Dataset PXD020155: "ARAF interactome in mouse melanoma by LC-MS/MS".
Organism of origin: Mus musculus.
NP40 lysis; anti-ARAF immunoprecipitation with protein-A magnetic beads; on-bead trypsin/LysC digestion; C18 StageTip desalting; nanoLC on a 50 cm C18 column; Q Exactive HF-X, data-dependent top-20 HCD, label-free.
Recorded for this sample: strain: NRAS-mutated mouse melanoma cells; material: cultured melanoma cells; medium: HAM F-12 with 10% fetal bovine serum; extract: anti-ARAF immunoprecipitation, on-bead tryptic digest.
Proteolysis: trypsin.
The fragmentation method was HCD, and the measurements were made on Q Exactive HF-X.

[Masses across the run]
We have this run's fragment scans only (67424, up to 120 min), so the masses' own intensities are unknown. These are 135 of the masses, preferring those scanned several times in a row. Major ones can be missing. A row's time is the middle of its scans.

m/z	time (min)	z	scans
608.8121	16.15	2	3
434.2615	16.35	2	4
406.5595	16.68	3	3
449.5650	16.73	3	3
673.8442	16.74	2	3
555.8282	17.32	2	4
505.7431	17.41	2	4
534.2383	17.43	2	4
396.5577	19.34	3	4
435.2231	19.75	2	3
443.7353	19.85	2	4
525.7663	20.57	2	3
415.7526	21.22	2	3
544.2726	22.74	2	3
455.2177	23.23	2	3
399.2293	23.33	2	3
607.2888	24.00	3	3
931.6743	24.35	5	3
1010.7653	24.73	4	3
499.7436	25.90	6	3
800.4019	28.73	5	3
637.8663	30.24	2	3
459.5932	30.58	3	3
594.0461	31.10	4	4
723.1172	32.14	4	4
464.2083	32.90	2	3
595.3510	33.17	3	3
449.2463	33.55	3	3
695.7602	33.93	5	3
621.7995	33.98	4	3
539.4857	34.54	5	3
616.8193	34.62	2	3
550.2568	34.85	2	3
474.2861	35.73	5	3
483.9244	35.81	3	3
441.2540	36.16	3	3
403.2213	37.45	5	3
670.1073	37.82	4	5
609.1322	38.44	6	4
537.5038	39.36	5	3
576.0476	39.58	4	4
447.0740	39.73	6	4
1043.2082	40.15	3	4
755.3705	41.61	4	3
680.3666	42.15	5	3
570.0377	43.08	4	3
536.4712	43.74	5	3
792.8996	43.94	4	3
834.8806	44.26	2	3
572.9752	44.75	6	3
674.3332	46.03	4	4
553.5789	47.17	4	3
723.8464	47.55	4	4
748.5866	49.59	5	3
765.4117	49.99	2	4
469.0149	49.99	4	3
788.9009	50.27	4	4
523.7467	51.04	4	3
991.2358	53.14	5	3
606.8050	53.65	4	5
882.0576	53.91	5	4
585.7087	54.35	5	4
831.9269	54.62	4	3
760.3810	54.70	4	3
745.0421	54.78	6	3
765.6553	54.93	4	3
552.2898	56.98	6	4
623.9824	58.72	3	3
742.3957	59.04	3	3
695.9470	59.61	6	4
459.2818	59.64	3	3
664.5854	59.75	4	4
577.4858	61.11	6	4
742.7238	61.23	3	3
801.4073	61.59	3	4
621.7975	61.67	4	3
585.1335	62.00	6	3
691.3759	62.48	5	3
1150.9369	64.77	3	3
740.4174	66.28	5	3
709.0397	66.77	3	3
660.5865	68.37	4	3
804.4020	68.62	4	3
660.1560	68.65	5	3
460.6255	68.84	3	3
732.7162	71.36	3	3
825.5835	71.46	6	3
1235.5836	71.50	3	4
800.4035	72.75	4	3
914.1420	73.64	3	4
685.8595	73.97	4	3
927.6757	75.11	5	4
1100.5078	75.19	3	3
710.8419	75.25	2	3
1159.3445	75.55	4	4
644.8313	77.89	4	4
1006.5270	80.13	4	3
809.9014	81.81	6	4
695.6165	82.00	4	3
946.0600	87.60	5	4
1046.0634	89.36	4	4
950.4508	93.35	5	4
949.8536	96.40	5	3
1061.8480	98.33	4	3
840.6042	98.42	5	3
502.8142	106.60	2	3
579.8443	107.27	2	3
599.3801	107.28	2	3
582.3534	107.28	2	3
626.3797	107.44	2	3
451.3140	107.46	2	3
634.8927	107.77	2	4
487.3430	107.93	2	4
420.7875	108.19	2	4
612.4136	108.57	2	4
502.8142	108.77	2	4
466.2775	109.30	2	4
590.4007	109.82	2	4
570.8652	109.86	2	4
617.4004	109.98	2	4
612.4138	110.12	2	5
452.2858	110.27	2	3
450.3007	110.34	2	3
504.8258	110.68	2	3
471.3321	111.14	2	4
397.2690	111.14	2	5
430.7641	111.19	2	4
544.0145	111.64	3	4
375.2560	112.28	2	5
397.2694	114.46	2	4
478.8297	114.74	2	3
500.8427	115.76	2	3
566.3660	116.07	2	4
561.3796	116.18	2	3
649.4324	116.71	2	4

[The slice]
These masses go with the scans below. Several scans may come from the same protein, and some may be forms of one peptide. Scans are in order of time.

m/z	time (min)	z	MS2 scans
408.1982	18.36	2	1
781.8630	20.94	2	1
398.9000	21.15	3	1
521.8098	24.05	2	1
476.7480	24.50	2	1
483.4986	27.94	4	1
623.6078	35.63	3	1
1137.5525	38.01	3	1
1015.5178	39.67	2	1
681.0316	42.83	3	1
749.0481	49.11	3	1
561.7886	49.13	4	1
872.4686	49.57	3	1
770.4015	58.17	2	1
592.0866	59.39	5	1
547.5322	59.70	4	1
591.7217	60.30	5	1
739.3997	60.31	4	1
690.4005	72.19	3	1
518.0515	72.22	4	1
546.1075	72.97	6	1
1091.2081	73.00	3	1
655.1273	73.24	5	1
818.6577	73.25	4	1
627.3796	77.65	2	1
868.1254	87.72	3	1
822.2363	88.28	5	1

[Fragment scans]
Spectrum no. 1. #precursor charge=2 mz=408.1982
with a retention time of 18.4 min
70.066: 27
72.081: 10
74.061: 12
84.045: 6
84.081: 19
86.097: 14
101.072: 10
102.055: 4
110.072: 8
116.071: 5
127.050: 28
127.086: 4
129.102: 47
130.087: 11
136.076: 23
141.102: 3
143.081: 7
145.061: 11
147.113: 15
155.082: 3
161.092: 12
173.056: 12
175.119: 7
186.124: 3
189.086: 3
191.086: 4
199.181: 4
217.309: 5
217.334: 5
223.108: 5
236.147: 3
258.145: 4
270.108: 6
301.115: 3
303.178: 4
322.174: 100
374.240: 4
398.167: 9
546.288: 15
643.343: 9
First choice: GDPGDQVK (confidence 0.98)
Protein: Constitutive coactivator of PPAR-gamma-like protein 1 (FAM120A, Q6A0A9)
Ions assigned: 147.113 = y1, 374.240 = y3, 546.288 = y5, 643.343 = y6, 322.174 = y6²⁺, 173.056 = b2, 270.108 = b3, 129.102 = y1-H2O, 130.087 = y1-NH3, 145.061 = a2, 127.086 = PG-CO internal, 155.082 = PG internal, 301.115 = GDQ internal, 398.167 = PGDQ internal, 70.066 = imm(P), 72.081 = imm(V), 84.045 = imm(Q-NH3), 84.081 = imm(K-NH3), 101.072 = imm(Q)

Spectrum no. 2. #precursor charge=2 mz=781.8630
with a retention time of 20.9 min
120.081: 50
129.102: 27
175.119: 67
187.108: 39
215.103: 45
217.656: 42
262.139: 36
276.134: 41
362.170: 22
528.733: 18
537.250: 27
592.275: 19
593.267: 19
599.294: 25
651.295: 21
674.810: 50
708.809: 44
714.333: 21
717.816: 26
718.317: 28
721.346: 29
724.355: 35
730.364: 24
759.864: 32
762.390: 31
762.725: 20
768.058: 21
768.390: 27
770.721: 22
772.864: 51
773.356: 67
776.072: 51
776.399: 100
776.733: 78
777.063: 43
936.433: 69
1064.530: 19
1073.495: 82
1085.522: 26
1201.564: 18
First choice: DVFQHSQSRTDDK (confidence 0.99)
Protein: Constitutive coactivator of PPAR-gamma-like protein 1 (FAM120A, Q6A0A9)
Ions assigned: 262.139 = y2, 721.346 = y6, 936.433 = y8, 1073.495 = y9, 537.250 = y9²⁺, 1201.564 = y10, 674.810 = y11²⁺, 724.355 = y12²⁺, 215.103 = b2, 362.170 = b3, 1085.522 = b9, 651.295 = b11²⁺, 708.809 = b12²⁺, 129.102 = y1-H2O, 528.733 = y9-NH3²⁺, 592.275 = y10-H2O²⁺, 187.108 = a2, 772.864 = parent-H2O²⁺, 773.356 = parent-NH3²⁺, 276.134 = FQ internal, 120.081 = imm(F)

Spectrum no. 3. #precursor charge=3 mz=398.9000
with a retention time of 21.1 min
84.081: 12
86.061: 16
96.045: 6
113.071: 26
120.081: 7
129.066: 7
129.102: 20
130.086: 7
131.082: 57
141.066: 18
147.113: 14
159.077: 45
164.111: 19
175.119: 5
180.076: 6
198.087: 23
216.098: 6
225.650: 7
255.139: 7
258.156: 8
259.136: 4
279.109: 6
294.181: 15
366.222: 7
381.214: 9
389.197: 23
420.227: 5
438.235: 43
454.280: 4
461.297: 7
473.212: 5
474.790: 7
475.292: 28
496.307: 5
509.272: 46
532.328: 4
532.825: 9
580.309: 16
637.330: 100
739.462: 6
First choice: ARLHEWVKR (confidence 0.60)
Protein: Constitutive coactivator of PPAR-gamma-like protein 1 (FAM120A, Q6A0A9), if the peptide is right
Ions assigned: 175.119 = y1, 438.235 = b7-NH3²⁺, 84.081 = imm(K-NH3)

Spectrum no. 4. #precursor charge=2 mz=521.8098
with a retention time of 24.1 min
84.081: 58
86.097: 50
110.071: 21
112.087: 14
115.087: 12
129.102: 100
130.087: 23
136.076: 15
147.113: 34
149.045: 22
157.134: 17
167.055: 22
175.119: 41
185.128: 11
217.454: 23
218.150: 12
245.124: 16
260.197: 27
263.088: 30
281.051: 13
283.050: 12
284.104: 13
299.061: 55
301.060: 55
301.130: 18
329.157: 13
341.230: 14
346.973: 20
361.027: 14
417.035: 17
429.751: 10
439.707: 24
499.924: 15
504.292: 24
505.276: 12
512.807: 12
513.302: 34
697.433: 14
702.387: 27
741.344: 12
First choice: LARGSLVGGGR (confidence 0.90)
Protein: Constitutive coactivator of PPAR-gamma-like protein 1 (FAM120A, Q6A0A9)
Ions assigned: 175.119 = y1, 702.387 = y8, 429.751 = y9²⁺, 185.128 = b2, 341.230 = b3, 697.433 = b7, 329.157 = y4-NH3, 157.134 = a2, 512.807 = parent-H2O²⁺, 513.302 = parent-NH3²⁺, 86.097 = imm(L/I), 112.087 = imm(R-NH3)

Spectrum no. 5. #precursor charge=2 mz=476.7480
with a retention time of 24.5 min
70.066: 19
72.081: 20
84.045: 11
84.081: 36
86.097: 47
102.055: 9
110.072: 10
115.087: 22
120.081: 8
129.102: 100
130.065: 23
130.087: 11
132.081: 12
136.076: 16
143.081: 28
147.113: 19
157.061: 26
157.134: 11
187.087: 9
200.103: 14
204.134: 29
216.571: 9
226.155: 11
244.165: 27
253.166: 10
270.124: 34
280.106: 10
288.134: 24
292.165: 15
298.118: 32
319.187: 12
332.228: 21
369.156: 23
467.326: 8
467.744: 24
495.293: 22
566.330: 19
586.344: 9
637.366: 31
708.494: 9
First choice: EWAAYKGK (confidence 0.99)
Protein: Constitutive coactivator of PPAR-gamma-like protein 1 (FAM120A, Q6A0A9)
Ions assigned: 147.113 = y1, 204.134 = y2, 332.228 = y3, 495.293 = y4, 566.330 = y5, 637.366 = y6, 319.187 = y6²⁺, 129.102 = y1-H2O, 130.087 = y1-NH3, 298.118 = b2-H2O, 369.156 = b3-H2O, 102.055 = a1, 288.134 = a2, 467.744 = parent-H2O²⁺, 84.045 = imm(E-H2O), 84.081 = imm(K-NH3), 136.076 = imm(Y)

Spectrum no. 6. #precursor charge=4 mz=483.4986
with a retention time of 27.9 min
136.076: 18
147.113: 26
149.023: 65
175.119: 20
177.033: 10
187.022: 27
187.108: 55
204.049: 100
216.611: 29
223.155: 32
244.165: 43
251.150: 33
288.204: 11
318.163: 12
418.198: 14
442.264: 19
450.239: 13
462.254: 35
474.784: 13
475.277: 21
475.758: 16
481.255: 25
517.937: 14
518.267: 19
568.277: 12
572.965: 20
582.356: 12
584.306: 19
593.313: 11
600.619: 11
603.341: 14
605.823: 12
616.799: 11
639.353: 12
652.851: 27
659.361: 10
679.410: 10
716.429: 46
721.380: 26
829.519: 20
First choice: DVFQHSQSRTDDKVIR (confidence 0.90)
Protein: Constitutive coactivator of PPAR-gamma-like protein 1 (FAM120A, Q6A0A9)
Ions assigned: 175.119 = y1, 288.204 = y2, 652.851 = y11²⁺, 721.380 = y12²⁺, 481.255 = y12³⁺, 572.965 = y14³⁺, 187.108 = a2

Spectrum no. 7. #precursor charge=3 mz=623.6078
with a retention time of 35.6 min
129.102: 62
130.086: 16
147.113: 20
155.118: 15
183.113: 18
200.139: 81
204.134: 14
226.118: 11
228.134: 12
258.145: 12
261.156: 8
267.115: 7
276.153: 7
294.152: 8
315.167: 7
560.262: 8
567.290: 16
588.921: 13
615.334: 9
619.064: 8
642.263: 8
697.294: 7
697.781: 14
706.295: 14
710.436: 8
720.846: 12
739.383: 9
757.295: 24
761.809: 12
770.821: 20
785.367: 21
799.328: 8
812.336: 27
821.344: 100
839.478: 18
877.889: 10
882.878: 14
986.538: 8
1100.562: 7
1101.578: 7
First choice: not identified

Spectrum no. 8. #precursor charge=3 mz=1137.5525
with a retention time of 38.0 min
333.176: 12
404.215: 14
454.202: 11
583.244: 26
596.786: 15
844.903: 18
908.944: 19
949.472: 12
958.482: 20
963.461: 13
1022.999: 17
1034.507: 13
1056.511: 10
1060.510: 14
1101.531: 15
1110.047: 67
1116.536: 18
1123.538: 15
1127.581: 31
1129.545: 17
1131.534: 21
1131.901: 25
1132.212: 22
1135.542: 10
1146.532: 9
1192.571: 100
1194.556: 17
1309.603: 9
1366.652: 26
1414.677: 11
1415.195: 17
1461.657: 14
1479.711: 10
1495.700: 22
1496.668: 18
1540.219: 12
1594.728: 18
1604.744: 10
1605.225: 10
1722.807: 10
First choice: TGSHAEPLARGDPGDQVKVEGSSTASSGSQLAEGK (confidence 0.90)
Protein: Constitutive coactivator of PPAR-gamma-like protein 1 (FAM120A, Q6A0A9)
Ions assigned: 333.176 = y3, 404.215 = y4, 963.461 = y10, 1034.507 = y11, 1135.542 = y12, 1309.603 = y14, 1366.652 = y15, 1495.700 = y16, 1594.728 = y17, 1110.047 = y23²⁺, 1414.677 = y29²⁺, 454.202 = b5, 583.244 = b6, 1192.571 = b12, 596.786 = b12²⁺, 1461.657 = b15, 844.903 = b17²⁺, 908.944 = b18²⁺, 958.482 = b19²⁺, 1022.999 = b20²⁺, 1101.531 = y23-NH3²⁺, 1060.510 = b11-NH3, 949.472 = b19-H2O²⁺, 1129.545 = b23-H2O²⁺, 1131.534 = parent-H2O³⁺

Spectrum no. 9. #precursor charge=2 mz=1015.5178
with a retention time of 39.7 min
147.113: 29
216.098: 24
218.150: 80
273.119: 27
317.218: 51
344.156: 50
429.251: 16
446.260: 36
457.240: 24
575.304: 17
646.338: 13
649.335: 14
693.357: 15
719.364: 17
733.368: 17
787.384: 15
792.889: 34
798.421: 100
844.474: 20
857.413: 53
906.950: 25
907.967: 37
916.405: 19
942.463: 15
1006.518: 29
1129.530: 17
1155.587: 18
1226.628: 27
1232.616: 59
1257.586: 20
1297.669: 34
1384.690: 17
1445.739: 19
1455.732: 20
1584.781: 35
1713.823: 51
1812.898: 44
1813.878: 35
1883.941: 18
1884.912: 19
First choice: SQGAIQGRPPYAASAEEVAK (confidence 0.99)
Protein: Constitutive coactivator of PPAR-gamma-like protein 1 (FAM120A, Q6A0A9)
Ions assigned: 147.113 = y1, 218.150 = y2, 317.218 = y3, 446.260 = y4, 575.304 = y5, 646.338 = y6, 733.368 = y7, 1232.616 = y12, 1445.739 = y14, 907.967 = y18²⁺, 216.098 = b2, 273.119 = b3, 344.156 = b4, 457.240 = b5, 798.421 = b8, 1155.587 = b11, 1226.628 = b12, 1297.669 = b13, 649.335 = b13²⁺, 1384.690 = b14, 1455.732 = b15, 1584.781 = b16, 792.889 = b16²⁺, 1713.823 = b17, 857.413 = b17²⁺, 1812.898 = b18, 906.950 = b18²⁺, 1883.941 = b19, 942.463 = b19²⁺, 787.384 = y8-NH3, 719.364 = b15-H2O²⁺, 1006.518 = parent-H2O²⁺

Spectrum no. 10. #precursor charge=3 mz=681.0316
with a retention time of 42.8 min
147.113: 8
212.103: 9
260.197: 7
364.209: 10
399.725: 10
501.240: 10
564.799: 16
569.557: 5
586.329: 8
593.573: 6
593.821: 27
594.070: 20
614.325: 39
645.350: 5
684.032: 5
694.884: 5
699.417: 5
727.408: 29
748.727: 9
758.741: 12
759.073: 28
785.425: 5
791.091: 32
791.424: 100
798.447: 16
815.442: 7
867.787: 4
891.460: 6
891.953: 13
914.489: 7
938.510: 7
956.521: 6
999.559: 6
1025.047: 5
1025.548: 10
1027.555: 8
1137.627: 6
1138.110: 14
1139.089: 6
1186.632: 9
First choice: (pyro)-QTAQQIVSHVQNKGTPPPK (confidence 0.60)
Protein: Constitutive coactivator of PPAR-gamma-like protein 1 (FAM120A, Q6A0A9), if the peptide is right
Ions assigned: 147.113 = y1, 645.350 = y12²⁺, 694.884 = y13²⁺, 815.442 = y15²⁺, 956.521 = y18-H2O²⁺
Another precursor seems to contribute: RGAESILAASAPPQHQERPGAVAIGSVRGQTTGK (5+, m/z 680.37): 501.240 = b5, 614.325 = b6, 727.408 = b7, 798.447 = b8, 1027.555 = b11

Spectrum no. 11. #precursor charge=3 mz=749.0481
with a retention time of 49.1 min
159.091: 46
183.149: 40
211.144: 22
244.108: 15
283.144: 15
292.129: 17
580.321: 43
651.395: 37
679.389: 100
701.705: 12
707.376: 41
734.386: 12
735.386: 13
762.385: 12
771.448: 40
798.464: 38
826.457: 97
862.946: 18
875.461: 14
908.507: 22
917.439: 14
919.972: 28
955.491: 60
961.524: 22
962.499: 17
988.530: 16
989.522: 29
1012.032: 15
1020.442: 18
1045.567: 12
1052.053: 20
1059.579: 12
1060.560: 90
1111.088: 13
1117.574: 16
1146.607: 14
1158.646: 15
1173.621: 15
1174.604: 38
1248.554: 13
First choice: ASREKTPLIDLCDGQAEQAAK as its M+1 isotope (confidence 0.60)
Protein: Constitutive coactivator of PPAR-gamma-like protein 1 (FAM120A, Q6A0A9), if the peptide is right
Ions assigned: 917.439 = y9, 1020.442 = y10, 1248.554 = y12

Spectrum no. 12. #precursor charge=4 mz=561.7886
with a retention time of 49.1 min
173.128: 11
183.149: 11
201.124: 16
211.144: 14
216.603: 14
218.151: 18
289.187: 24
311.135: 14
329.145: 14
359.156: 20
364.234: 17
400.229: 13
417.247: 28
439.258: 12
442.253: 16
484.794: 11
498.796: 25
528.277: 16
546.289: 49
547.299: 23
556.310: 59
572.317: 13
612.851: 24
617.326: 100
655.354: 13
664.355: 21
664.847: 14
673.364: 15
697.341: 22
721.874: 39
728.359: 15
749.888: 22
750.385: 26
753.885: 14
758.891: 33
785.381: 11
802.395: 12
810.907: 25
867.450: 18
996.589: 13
First choice: ASREKTPLIDLCDGQAEQAAK (confidence 0.99)
Protein: Constitutive coactivator of PPAR-gamma-like protein 1 (FAM120A, Q6A0A9)
Ions assigned: 218.151 = y2, 289.187 = y3, 417.247 = y4, 546.289 = y5, 617.326 = y6, 572.317 = b5, 673.364 = b6, 442.253 = b8²⁺, 996.589 = b9, 498.796 = b9²⁺, 556.310 = b10²⁺, 612.851 = b11²⁺, 664.355 = b12²⁺, 721.874 = b13²⁺, 750.385 = b14²⁺, 201.124 = y2-NH3, 528.277 = y5-H2O, 728.359 = y7-NH3, 785.381 = y8-NH3, 655.354 = b6-H2O, 547.299 = b10-H2O²⁺, 183.149 = PL-CO internal, 211.144 = PL internal, 311.135 = QAE-H2O internal, 329.145 = QAE internal, 439.258 = PLID internal

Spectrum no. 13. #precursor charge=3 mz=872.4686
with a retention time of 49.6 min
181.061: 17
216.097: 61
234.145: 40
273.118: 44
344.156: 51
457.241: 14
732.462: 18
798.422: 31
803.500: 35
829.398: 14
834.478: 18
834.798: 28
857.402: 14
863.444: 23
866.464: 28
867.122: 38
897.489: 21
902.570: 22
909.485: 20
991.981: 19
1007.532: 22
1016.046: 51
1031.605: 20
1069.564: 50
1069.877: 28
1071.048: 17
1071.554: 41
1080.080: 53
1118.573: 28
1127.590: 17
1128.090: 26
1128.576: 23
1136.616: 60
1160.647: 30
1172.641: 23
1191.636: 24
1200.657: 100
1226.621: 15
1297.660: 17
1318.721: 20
Relative to scan 9, this peptide measures about 585.36 Da heavier. The peaks in common include that scan's b2, b3, b4, b5, b8, b12, b13 and b17²⁺. Shifted by that mass: that scan's y1 to 732.462 (y6 here), y2 to 803.500 (y7 here), y3 to 902.570 (y8 here), y4 to 1031.605 (y9 here), y5 to 1160.647 (y10 here).
First choice: SQGAIQGRPPYAASAEEVAKELKSK (confidence 0.99)
Protein: Constitutive coactivator of PPAR-gamma-like protein 1 (FAM120A, Q6A0A9)
Ions assigned: 234.145 = y2, 732.462 = y6, 803.500 = y7, 902.570 = y8, 1031.605 = y9, 1160.647 = y10, 1318.721 = y12, 909.485 = y17²⁺, 1016.046 = y19²⁺, 1080.080 = y20²⁺, 1136.616 = y21²⁺, 1200.657 = y23²⁺, 216.097 = b2, 273.118 = b3, 344.156 = b4, 457.241 = b5, 798.422 = b8, 1226.621 = b12, 1297.660 = b13, 857.402 = b17²⁺, 1071.048 = b21²⁺, 1127.590 = b22²⁺, 1191.636 = b23²⁺, 1007.532 = y19-NH3²⁺, 1071.554 = y20-NH3²⁺, 1128.090 = y21-NH3²⁺, 1118.573 = b22-H2O²⁺, 866.464 = parent-H2O³⁺

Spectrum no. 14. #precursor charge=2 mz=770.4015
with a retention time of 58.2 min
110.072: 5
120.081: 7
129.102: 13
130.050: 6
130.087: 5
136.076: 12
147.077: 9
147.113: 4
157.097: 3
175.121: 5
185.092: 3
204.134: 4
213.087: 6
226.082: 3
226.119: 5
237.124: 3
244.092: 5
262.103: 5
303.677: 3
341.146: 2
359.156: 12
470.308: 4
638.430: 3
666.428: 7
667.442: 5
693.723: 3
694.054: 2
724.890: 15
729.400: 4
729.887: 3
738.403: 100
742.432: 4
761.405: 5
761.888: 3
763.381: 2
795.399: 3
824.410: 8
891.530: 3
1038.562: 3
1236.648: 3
First choice: M(ox)RQSILEGLSFSR (confidence 0.90)
Protein: Constitutive coactivator of PPAR-gamma-like protein 1 (FAM120A, Q6A0A9)
Ions assigned: 175.121 = y1, 795.399 = y7, 1236.648 = y11, 738.403 = parent-CH4SO²⁺, 761.405 = parent-H2O²⁺, 761.888 = parent-NH3²⁺, 120.081 = imm(F)

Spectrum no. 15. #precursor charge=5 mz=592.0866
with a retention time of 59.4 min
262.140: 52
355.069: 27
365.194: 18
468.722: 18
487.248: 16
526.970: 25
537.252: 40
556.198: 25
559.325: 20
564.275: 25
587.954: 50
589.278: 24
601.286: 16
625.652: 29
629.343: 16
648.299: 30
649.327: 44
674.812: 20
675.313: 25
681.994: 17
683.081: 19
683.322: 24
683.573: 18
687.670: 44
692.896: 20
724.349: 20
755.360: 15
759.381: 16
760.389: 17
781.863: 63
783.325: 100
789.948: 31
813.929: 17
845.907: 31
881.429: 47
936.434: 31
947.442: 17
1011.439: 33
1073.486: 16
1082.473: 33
Against scan 2, this peptide measures about 1393.69 Da heavier. Recurring here: that scan's y2, y8, y9, y9²⁺, y11²⁺ and y12²⁺.
First choice: NIHDTSDLDAIAKDVFQHSQSRTDDK (confidence 0.99)
Protein: Constitutive coactivator of PPAR-gamma-like protein 1 (FAM120A, Q6A0A9)
Ions assigned: 262.140 = y2, 936.434 = y8, 468.722 = y8²⁺, 1073.486 = y9, 537.252 = y9²⁺, 601.286 = y10²⁺, 674.812 = y11²⁺, 724.349 = y12²⁺, 781.863 = y13²⁺, 845.907 = y14²⁺, 564.275 = y14³⁺, 881.429 = y15²⁺, 587.954 = y15³⁺, 625.652 = y16³⁺, 649.327 = y17³⁺, 687.670 = y18³⁺, 365.194 = b3, 783.325 = b7, 1011.439 = b9, 1082.473 = b10, 755.360 = b14²⁺, 589.278 = b11-H2O²⁺, 675.313 = y11²⁺ M+1

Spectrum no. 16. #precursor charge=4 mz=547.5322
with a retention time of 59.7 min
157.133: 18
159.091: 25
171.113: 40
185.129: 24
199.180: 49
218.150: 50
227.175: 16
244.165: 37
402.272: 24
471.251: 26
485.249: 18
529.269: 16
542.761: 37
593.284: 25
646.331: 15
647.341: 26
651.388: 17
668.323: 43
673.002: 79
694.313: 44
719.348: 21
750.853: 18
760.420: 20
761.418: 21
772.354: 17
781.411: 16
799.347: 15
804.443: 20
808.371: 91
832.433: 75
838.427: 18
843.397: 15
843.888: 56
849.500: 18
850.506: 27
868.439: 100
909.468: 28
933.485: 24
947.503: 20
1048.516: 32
First choice: AVADYVRNIHDTSDLDAIAK (confidence 0.90)
Protein: Constitutive coactivator of PPAR-gamma-like protein 1 (FAM120A, Q6A0A9)
Ions assigned: 218.150 = y2, 402.272 = y4, 832.433 = y8, 933.485 = y9, 1048.516 = y10, 593.284 = y11²⁺, 673.002 = y18³⁺, 171.113 = b2

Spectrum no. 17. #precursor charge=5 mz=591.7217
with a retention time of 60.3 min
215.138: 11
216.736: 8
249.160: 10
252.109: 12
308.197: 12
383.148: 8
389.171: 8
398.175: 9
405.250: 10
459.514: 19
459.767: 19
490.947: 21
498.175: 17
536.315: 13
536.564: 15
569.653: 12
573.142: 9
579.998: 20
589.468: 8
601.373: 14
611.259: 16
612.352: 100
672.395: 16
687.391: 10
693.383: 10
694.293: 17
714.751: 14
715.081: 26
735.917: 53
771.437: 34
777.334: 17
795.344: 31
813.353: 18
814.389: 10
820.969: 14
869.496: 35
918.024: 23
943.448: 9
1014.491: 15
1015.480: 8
First choice: NHMDITTPPLPPVAPEVLRVAEHRHK (confidence 0.90)
Protein: Constitutive coactivator of PPAR-gamma-like protein 1 (FAM120A, Q6A0A9)
Ions assigned: 687.391 = y11²⁺, 735.917 = y12²⁺, 490.947 = y12³⁺, 771.437 = y13²⁺, 820.969 = y14²⁺, 869.496 = y15²⁺, 579.998 = y15³⁺, 918.024 = y16²⁺, 612.352 = y16³⁺, 714.751 = y19³⁺, 252.109 = b2, 383.148 = b3, 498.175 = b4, 611.259 = b5, 813.353 = b7, 694.293 = b6-H2O, 795.344 = b7-H2O, 398.175 = b7-H2O²⁺, 215.138 = IT internal, 308.197 = PPL internal, 405.250 = PPLP internal, 601.373 = PPLPPV internal, 715.081 = y19³⁺ M+1

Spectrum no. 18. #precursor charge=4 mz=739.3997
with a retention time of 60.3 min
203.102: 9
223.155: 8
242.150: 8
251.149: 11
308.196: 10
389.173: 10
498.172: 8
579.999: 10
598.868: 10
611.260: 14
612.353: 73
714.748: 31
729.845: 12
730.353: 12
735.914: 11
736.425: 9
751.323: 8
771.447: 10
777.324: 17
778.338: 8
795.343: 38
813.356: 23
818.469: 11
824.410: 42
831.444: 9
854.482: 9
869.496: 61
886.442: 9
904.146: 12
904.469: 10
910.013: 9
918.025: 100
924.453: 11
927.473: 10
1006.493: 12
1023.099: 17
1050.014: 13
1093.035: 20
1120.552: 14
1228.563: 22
The same neutral mass as scan 17, in a different charge state and at about the same time. Recurring here: that scan's b7, y12²⁺, y13²⁺, y15²⁺, y15³⁺, y16²⁺, y16³⁺ and y19³⁺.
First choice: NHMDITTPPLPPVAPEVLRVAEHRHK (confidence 0.90)
Protein: Constitutive coactivator of PPAR-gamma-like protein 1 (FAM120A, Q6A0A9)
Ions assigned: 735.914 = y12²⁺, 771.447 = y13²⁺, 869.496 = y15²⁺, 579.999 = y15³⁺, 918.025 = y16²⁺, 612.353 = y16³⁺, 1023.099 = y18²⁺, 714.748 = y19³⁺, 498.172 = b4, 611.260 = b5, 813.356 = b7, 1120.552 = b10, 795.343 = b7-H2O, 203.102 = TT internal, 308.196 = PPL internal

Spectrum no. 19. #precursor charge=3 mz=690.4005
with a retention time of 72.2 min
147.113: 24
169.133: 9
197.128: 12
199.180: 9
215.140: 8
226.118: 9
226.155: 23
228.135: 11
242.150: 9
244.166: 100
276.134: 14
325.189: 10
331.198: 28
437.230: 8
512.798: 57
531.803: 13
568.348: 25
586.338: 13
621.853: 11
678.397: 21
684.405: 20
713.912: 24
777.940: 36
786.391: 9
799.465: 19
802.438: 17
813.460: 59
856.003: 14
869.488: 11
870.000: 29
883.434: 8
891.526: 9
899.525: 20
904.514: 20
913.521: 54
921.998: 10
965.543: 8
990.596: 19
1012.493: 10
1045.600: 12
First choice: ILRRQELDAFLAQALSPK (confidence 0.99)
Protein: Constitutive coactivator of PPAR-gamma-like protein 1 (FAM120A, Q6A0A9)
Ions assigned: 147.113 = y1, 244.166 = y2, 331.198 = y3, 1045.600 = y10, 512.798 = b8²⁺, 621.853 = b10²⁺, 678.397 = b11²⁺, 713.912 = b12²⁺, 777.940 = b13²⁺, 813.460 = b14²⁺, 870.000 = b15²⁺, 913.521 = b16²⁺, 226.155 = y2-H2O, 904.514 = b16-H2O²⁺, 199.180 = a2

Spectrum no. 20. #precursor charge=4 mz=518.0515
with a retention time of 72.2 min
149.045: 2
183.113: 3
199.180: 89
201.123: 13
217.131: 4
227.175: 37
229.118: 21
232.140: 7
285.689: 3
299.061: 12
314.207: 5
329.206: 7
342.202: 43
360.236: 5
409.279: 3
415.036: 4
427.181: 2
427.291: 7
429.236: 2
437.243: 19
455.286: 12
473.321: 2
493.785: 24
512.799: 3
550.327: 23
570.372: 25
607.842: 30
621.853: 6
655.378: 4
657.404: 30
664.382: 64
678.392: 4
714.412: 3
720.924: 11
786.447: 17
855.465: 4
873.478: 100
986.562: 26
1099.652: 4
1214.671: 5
Same neutral mass as scan 19, in a different charge state and at about the same time. The peaks in common include scan 19's b8²⁺, b10²⁺ and b11²⁺.
First choice: ILRRQELDAFLAQALSPK (confidence 0.90)
Protein: Constitutive coactivator of PPAR-gamma-like protein 1 (FAM120A, Q6A0A9)
Ions assigned: 714.412 = y7, 227.175 = b2, 455.286 = b7²⁺, 512.799 = b8²⁺, 342.202 = b8³⁺, 621.853 = b10²⁺, 678.392 = b11²⁺, 199.180 = a2
Another precursor seems to contribute: IILDLISESPIKGR (3+, m/z 518.65): 232.140 = y2, 360.236 = y3, 473.321 = y4, 570.372 = y5, 657.404 = y6, 786.447 = y7, 873.478 = y8, 986.562 = y9, 1099.652 = y10, 1214.671 = y11

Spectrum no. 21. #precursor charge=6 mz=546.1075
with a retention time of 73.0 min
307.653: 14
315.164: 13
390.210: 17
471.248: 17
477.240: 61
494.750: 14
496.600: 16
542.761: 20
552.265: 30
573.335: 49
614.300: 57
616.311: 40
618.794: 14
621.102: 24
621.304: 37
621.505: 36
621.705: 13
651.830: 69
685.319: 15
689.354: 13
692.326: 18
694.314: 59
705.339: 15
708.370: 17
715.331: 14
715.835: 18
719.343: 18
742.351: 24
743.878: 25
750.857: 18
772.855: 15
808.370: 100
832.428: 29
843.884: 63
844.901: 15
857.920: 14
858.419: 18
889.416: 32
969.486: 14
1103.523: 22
First choice: AVADYVRNIHDTSDLDAIAKDVFQHSQSR (confidence 0.90)
Protein: Constitutive coactivator of PPAR-gamma-like protein 1 (FAM120A, Q6A0A9)
Ions assigned: 390.210 = y3, 477.240 = y4, 614.300 = y5, 307.653 = y5²⁺, 742.351 = y6, 889.416 = y7, 494.750 = y8²⁺, 1103.523 = y9, 552.265 = y9²⁺, 616.311 = y10²⁺, 651.830 = y11²⁺, 708.370 = y12²⁺, 315.164 = AKD internal

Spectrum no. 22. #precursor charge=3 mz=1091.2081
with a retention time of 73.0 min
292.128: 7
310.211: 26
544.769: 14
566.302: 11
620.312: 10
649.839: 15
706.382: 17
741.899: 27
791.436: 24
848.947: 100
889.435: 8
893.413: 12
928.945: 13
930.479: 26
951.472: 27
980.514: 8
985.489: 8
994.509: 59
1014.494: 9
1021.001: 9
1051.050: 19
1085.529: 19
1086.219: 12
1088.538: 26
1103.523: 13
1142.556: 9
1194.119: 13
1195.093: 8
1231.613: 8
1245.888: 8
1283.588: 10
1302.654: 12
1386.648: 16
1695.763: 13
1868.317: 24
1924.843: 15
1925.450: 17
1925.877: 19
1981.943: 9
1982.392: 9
First choice: AVADYVRNIHDTSDLDAIAKDVFQHSQSR (confidence 0.90)
Protein: Constitutive coactivator of PPAR-gamma-like protein 1 (FAM120A, Q6A0A9)
Ions assigned: 1103.523 = y9, 1231.613 = y10, 1302.654 = y11, 889.435 = b8, 893.413 = b16²⁺, 928.945 = b17²⁺, 985.489 = b18²⁺, 1021.001 = b19²⁺, 1142.556 = b21²⁺, 848.947 = y15-H2O²⁺, 1085.529 = parent-NH3³⁺

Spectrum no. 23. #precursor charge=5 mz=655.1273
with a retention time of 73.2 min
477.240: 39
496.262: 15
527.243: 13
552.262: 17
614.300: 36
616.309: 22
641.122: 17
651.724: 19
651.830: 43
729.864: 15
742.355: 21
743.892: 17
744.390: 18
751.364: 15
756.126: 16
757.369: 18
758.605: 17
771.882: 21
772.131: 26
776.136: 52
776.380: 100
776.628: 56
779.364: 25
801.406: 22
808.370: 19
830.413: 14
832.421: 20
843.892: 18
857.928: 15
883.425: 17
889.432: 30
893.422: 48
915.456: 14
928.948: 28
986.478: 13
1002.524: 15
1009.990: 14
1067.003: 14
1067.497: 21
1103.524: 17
The same neutral mass as scan 21, in a different charge state and at about the same time. Recurring here: scan 21's y4, y5, y6, y7, y9, y9²⁺, y10²⁺ and y11²⁺.
First choice: AVADYVRNIHDTSDLDAIAKDVFQHSQSR (confidence 0.99)
Protein: Constitutive coactivator of PPAR-gamma-like protein 1 (FAM120A, Q6A0A9)
Ions assigned: 477.240 = y4, 614.300 = y5, 742.355 = y6, 889.432 = y7, 1103.524 = y9, 552.262 = y9²⁺, 616.309 = y10²⁺, 651.830 = y11²⁺, 743.892 = y13²⁺, 496.262 = y13³⁺, 801.406 = y14²⁺, 915.456 = y16²⁺, 1067.003 = y19²⁺, 757.369 = y20³⁺, 1002.524 = b9, 779.364 = b14²⁺, 893.422 = b16²⁺, 928.948 = b17²⁺, 651.724 = parent-NH3⁵⁺, 744.390 = y13²⁺ M+1, 1067.497 = y19²⁺ M+1

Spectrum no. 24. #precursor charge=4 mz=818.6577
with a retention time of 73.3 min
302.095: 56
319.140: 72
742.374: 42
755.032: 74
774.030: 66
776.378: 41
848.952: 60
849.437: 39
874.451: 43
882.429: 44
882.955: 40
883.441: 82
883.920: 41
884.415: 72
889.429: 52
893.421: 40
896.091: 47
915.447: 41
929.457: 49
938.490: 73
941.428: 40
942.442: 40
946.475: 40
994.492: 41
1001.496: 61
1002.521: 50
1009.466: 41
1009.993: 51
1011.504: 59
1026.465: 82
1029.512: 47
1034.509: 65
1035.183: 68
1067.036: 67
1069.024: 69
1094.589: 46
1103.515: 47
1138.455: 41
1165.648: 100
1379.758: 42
Same neutral mass as scan 23, at another charge and at about the same time. Recurring here: that scan's b9, b16²⁺, y7, y9 and y16²⁺.
First choice: AVADYVRNIHDTSDLDAIAKDVFQHSQSR (confidence 0.90)
Protein: Constitutive coactivator of PPAR-gamma-like protein 1 (FAM120A, Q6A0A9)
Ions assigned: 742.374 = y6, 889.429 = y7, 1103.515 = y9, 915.447 = y16²⁺, 1034.509 = y27³⁺, 1002.521 = b9, 893.421 = b16²⁺, 848.952 = y15-H2O²⁺, 849.437 = y15-NH3²⁺, 884.415 = b16-H2O²⁺

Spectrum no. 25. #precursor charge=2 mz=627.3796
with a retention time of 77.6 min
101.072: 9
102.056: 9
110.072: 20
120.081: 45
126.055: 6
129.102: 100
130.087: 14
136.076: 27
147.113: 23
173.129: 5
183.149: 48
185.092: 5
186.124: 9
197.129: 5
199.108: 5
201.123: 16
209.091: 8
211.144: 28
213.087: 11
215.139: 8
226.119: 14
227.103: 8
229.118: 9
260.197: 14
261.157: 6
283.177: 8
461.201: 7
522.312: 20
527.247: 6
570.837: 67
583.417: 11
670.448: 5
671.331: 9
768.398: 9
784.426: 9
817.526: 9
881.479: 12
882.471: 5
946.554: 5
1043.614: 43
First choice: LPPEFSPLIIK (confidence 0.99)
Protein: Constitutive coactivator of PPAR-gamma-like protein 1 (FAM120A, Q6A0A9)
Ions assigned: 147.113 = y1, 260.197 = y2, 583.417 = y5, 670.448 = y6, 817.526 = y7, 946.554 = y8, 1043.614 = y9, 522.312 = y9²⁺, 570.837 = y10²⁺, 211.144 = b2, 671.331 = b6, 768.398 = b7, 881.479 = b8, 129.102 = y1-H2O, 130.087 = y1-NH3, 183.149 = a2, 185.092 = SP internal, 199.108 = PE-CO internal, 209.091 = PE-H2O internal, 227.103 = PE internal, 461.201 = PEFS internal, 102.056 = imm(E), 120.081 = imm(F)

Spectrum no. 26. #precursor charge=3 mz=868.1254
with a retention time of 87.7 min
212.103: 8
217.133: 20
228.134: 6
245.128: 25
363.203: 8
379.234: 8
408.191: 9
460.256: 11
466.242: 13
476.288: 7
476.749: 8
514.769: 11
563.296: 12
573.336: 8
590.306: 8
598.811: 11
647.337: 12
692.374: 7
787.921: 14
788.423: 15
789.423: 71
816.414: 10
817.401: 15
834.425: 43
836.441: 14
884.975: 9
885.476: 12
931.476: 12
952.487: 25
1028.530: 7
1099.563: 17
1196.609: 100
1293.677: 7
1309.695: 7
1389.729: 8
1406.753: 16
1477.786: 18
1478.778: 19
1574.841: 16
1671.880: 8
First choice: QNHPLPFPPPPALPFYPASVYPR (confidence 0.99)
Protein: Constitutive coactivator of PPAR-gamma-like protein 1 (FAM120A, Q6A0A9)
Ions assigned: 692.374 = y6, 789.423 = y7, 952.487 = y8, 476.749 = y8²⁺, 1099.563 = y9, 1196.609 = y10, 598.811 = y10²⁺, 1309.695 = y11, 1477.786 = y13, 1574.841 = y14, 787.921 = y14²⁺, 1671.880 = y15, 836.441 = y15²⁺, 884.975 = y16²⁺, 590.306 = b5, 834.425 = b7, 931.476 = b8, 466.242 = b8²⁺, 1028.530 = b9, 514.769 = b9²⁺, 563.296 = b10²⁺, 1293.677 = b12, 647.337 = b12²⁺, 1406.753 = b13, 816.414 = b7-H2O, 817.401 = b7-NH3, 1389.729 = b13-NH3, 217.133 = PF-CO internal, 245.128 = PF internal, 363.203 = PPPA internal, 379.234 = PPAL internal, 408.191 = PFY internal, 460.256 = PPPPA internal, 476.288 = PPPAL internal, 573.336 = PPPPAL internal, 788.423 = y14²⁺ M+1, 885.476 = y16²⁺ M+1, 1478.778 = y13 M+1

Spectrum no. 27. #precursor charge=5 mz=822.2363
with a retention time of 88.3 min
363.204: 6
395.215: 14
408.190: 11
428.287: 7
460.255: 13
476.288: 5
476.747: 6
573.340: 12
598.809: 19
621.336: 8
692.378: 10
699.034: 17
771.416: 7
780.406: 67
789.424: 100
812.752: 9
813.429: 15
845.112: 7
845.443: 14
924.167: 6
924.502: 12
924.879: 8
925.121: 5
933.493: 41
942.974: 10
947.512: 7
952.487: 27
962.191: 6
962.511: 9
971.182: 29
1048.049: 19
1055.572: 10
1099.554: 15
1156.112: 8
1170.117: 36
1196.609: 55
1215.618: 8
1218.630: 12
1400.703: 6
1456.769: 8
Against scan 26, this peptide measures about 1504.79 Da heavier. Recurring here: scan 26's y6, y7, y8, y8²⁺, y9, y10 and y10²⁺. Moved by the same mass, divided by the ion's charge: scan 26's b8²⁺ to 1218.630 (b21²⁺ here).
First choice: MRQSILEGLSFSRQNHPLPFPPPPALPFYPASVYPR (confidence 0.90)
Protein: Constitutive coactivator of PPAR-gamma-like protein 1 (FAM120A, Q6A0A9)
Ions assigned: 621.336 = y5, 692.378 = y6, 789.424 = y7, 395.215 = y7²⁺, 952.487 = y8, 476.747 = y8²⁺, 1099.554 = y9, 1196.609 = y10, 598.809 = y10²⁺, 942.974 = b16²⁺, 1048.049 = b18²⁺, 699.034 = b18³⁺, 1170.117 = b20²⁺, 780.406 = b20³⁺, 1218.630 = b21²⁺, 812.752 = b21³⁺, 845.112 = b22³⁺, 933.493 = b25³⁺, 971.182 = b26³⁺, 771.416 = y7-H2O, 363.204 = PPPA internal, 408.190 = PFY internal, 460.255 = PPPPA internal, 476.288 = PPPAL internal, 573.340 = PPPPAL internal, 845.443 = b22³⁺ M+1

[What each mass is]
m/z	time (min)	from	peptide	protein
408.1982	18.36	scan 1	GDPGDQVK	FAM120A
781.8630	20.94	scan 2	DVFQHSQSRTDDK	FAM120A
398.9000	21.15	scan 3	ARLHEWVKR (uncertain)	FAM120A, if the peptide is right
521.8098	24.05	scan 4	LARGSLVGGGR	FAM120A
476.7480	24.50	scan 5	EWAAYKGK	FAM120A
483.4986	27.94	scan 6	DVFQHSQSRTDDKVIR	FAM120A
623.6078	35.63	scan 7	unknown	-
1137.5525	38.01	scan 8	TGSHAEPLARGDPGDQVKVEGSSTASSGSQLAEGK	FAM120A
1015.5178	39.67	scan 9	SQGAIQGRPPYAASAEEVAK	FAM120A
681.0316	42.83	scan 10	(pyro)-QTAQQIVSHVQNKGTPPPK (uncertain)	FAM120A, if the peptide is right
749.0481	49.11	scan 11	ASREKTPLIDLCDGQAEQAAK as its M+1 isotope (uncertain)	FAM120A, if the peptide is right
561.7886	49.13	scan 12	ASREKTPLIDLCDGQAEQAAK	FAM120A
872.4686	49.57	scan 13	SQGAIQGRPPYAASAEEVAKELKSK	FAM120A
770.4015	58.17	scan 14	M(ox)RQSILEGLSFSR	FAM120A
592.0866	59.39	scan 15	NIHDTSDLDAIAKDVFQHSQSRTDDK	FAM120A
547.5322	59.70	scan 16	AVADYVRNIHDTSDLDAIAK	FAM120A
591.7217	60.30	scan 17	NHMDITTPPLPPVAPEVLRVAEHRHK	FAM120A
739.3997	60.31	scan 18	NHMDITTPPLPPVAPEVLRVAEHRHK	FAM120A
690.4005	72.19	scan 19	ILRRQELDAFLAQALSPK	FAM120A
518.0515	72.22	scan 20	ILRRQELDAFLAQALSPK	FAM120A
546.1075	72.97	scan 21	AVADYVRNIHDTSDLDAIAKDVFQHSQSR	FAM120A
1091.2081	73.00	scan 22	AVADYVRNIHDTSDLDAIAKDVFQHSQSR	FAM120A
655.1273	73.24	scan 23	AVADYVRNIHDTSDLDAIAKDVFQHSQSR	FAM120A
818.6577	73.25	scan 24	AVADYVRNIHDTSDLDAIAKDVFQHSQSR	FAM120A
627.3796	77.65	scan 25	LPPEFSPLIIK	FAM120A
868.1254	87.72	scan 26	QNHPLPFPPPPALPFYPASVYPR	FAM120A
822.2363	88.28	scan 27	MRQSILEGLSFSRQNHPLPFPPPPALPFYPASVYPR	FAM120A

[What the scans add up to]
- Scans 1, 2, 4, 5, 6, 8, 9, 12, 13, 14, 15, 16, 17, 18, 19, 20, 21, 22, 23, 24, 25, 26 and 27: 18 peptides of Constitutive coactivator of PPAR-gamma-like protein 1 (FAM120A, Q6A0A9). These scans cover residues 26-36, 285-320, 483-517, 537-562, 631-649, 728-745, 812-832, 836-871 and 1008-1032 of its 1112 residues. Scans 3, 10 and 11 may belong here too.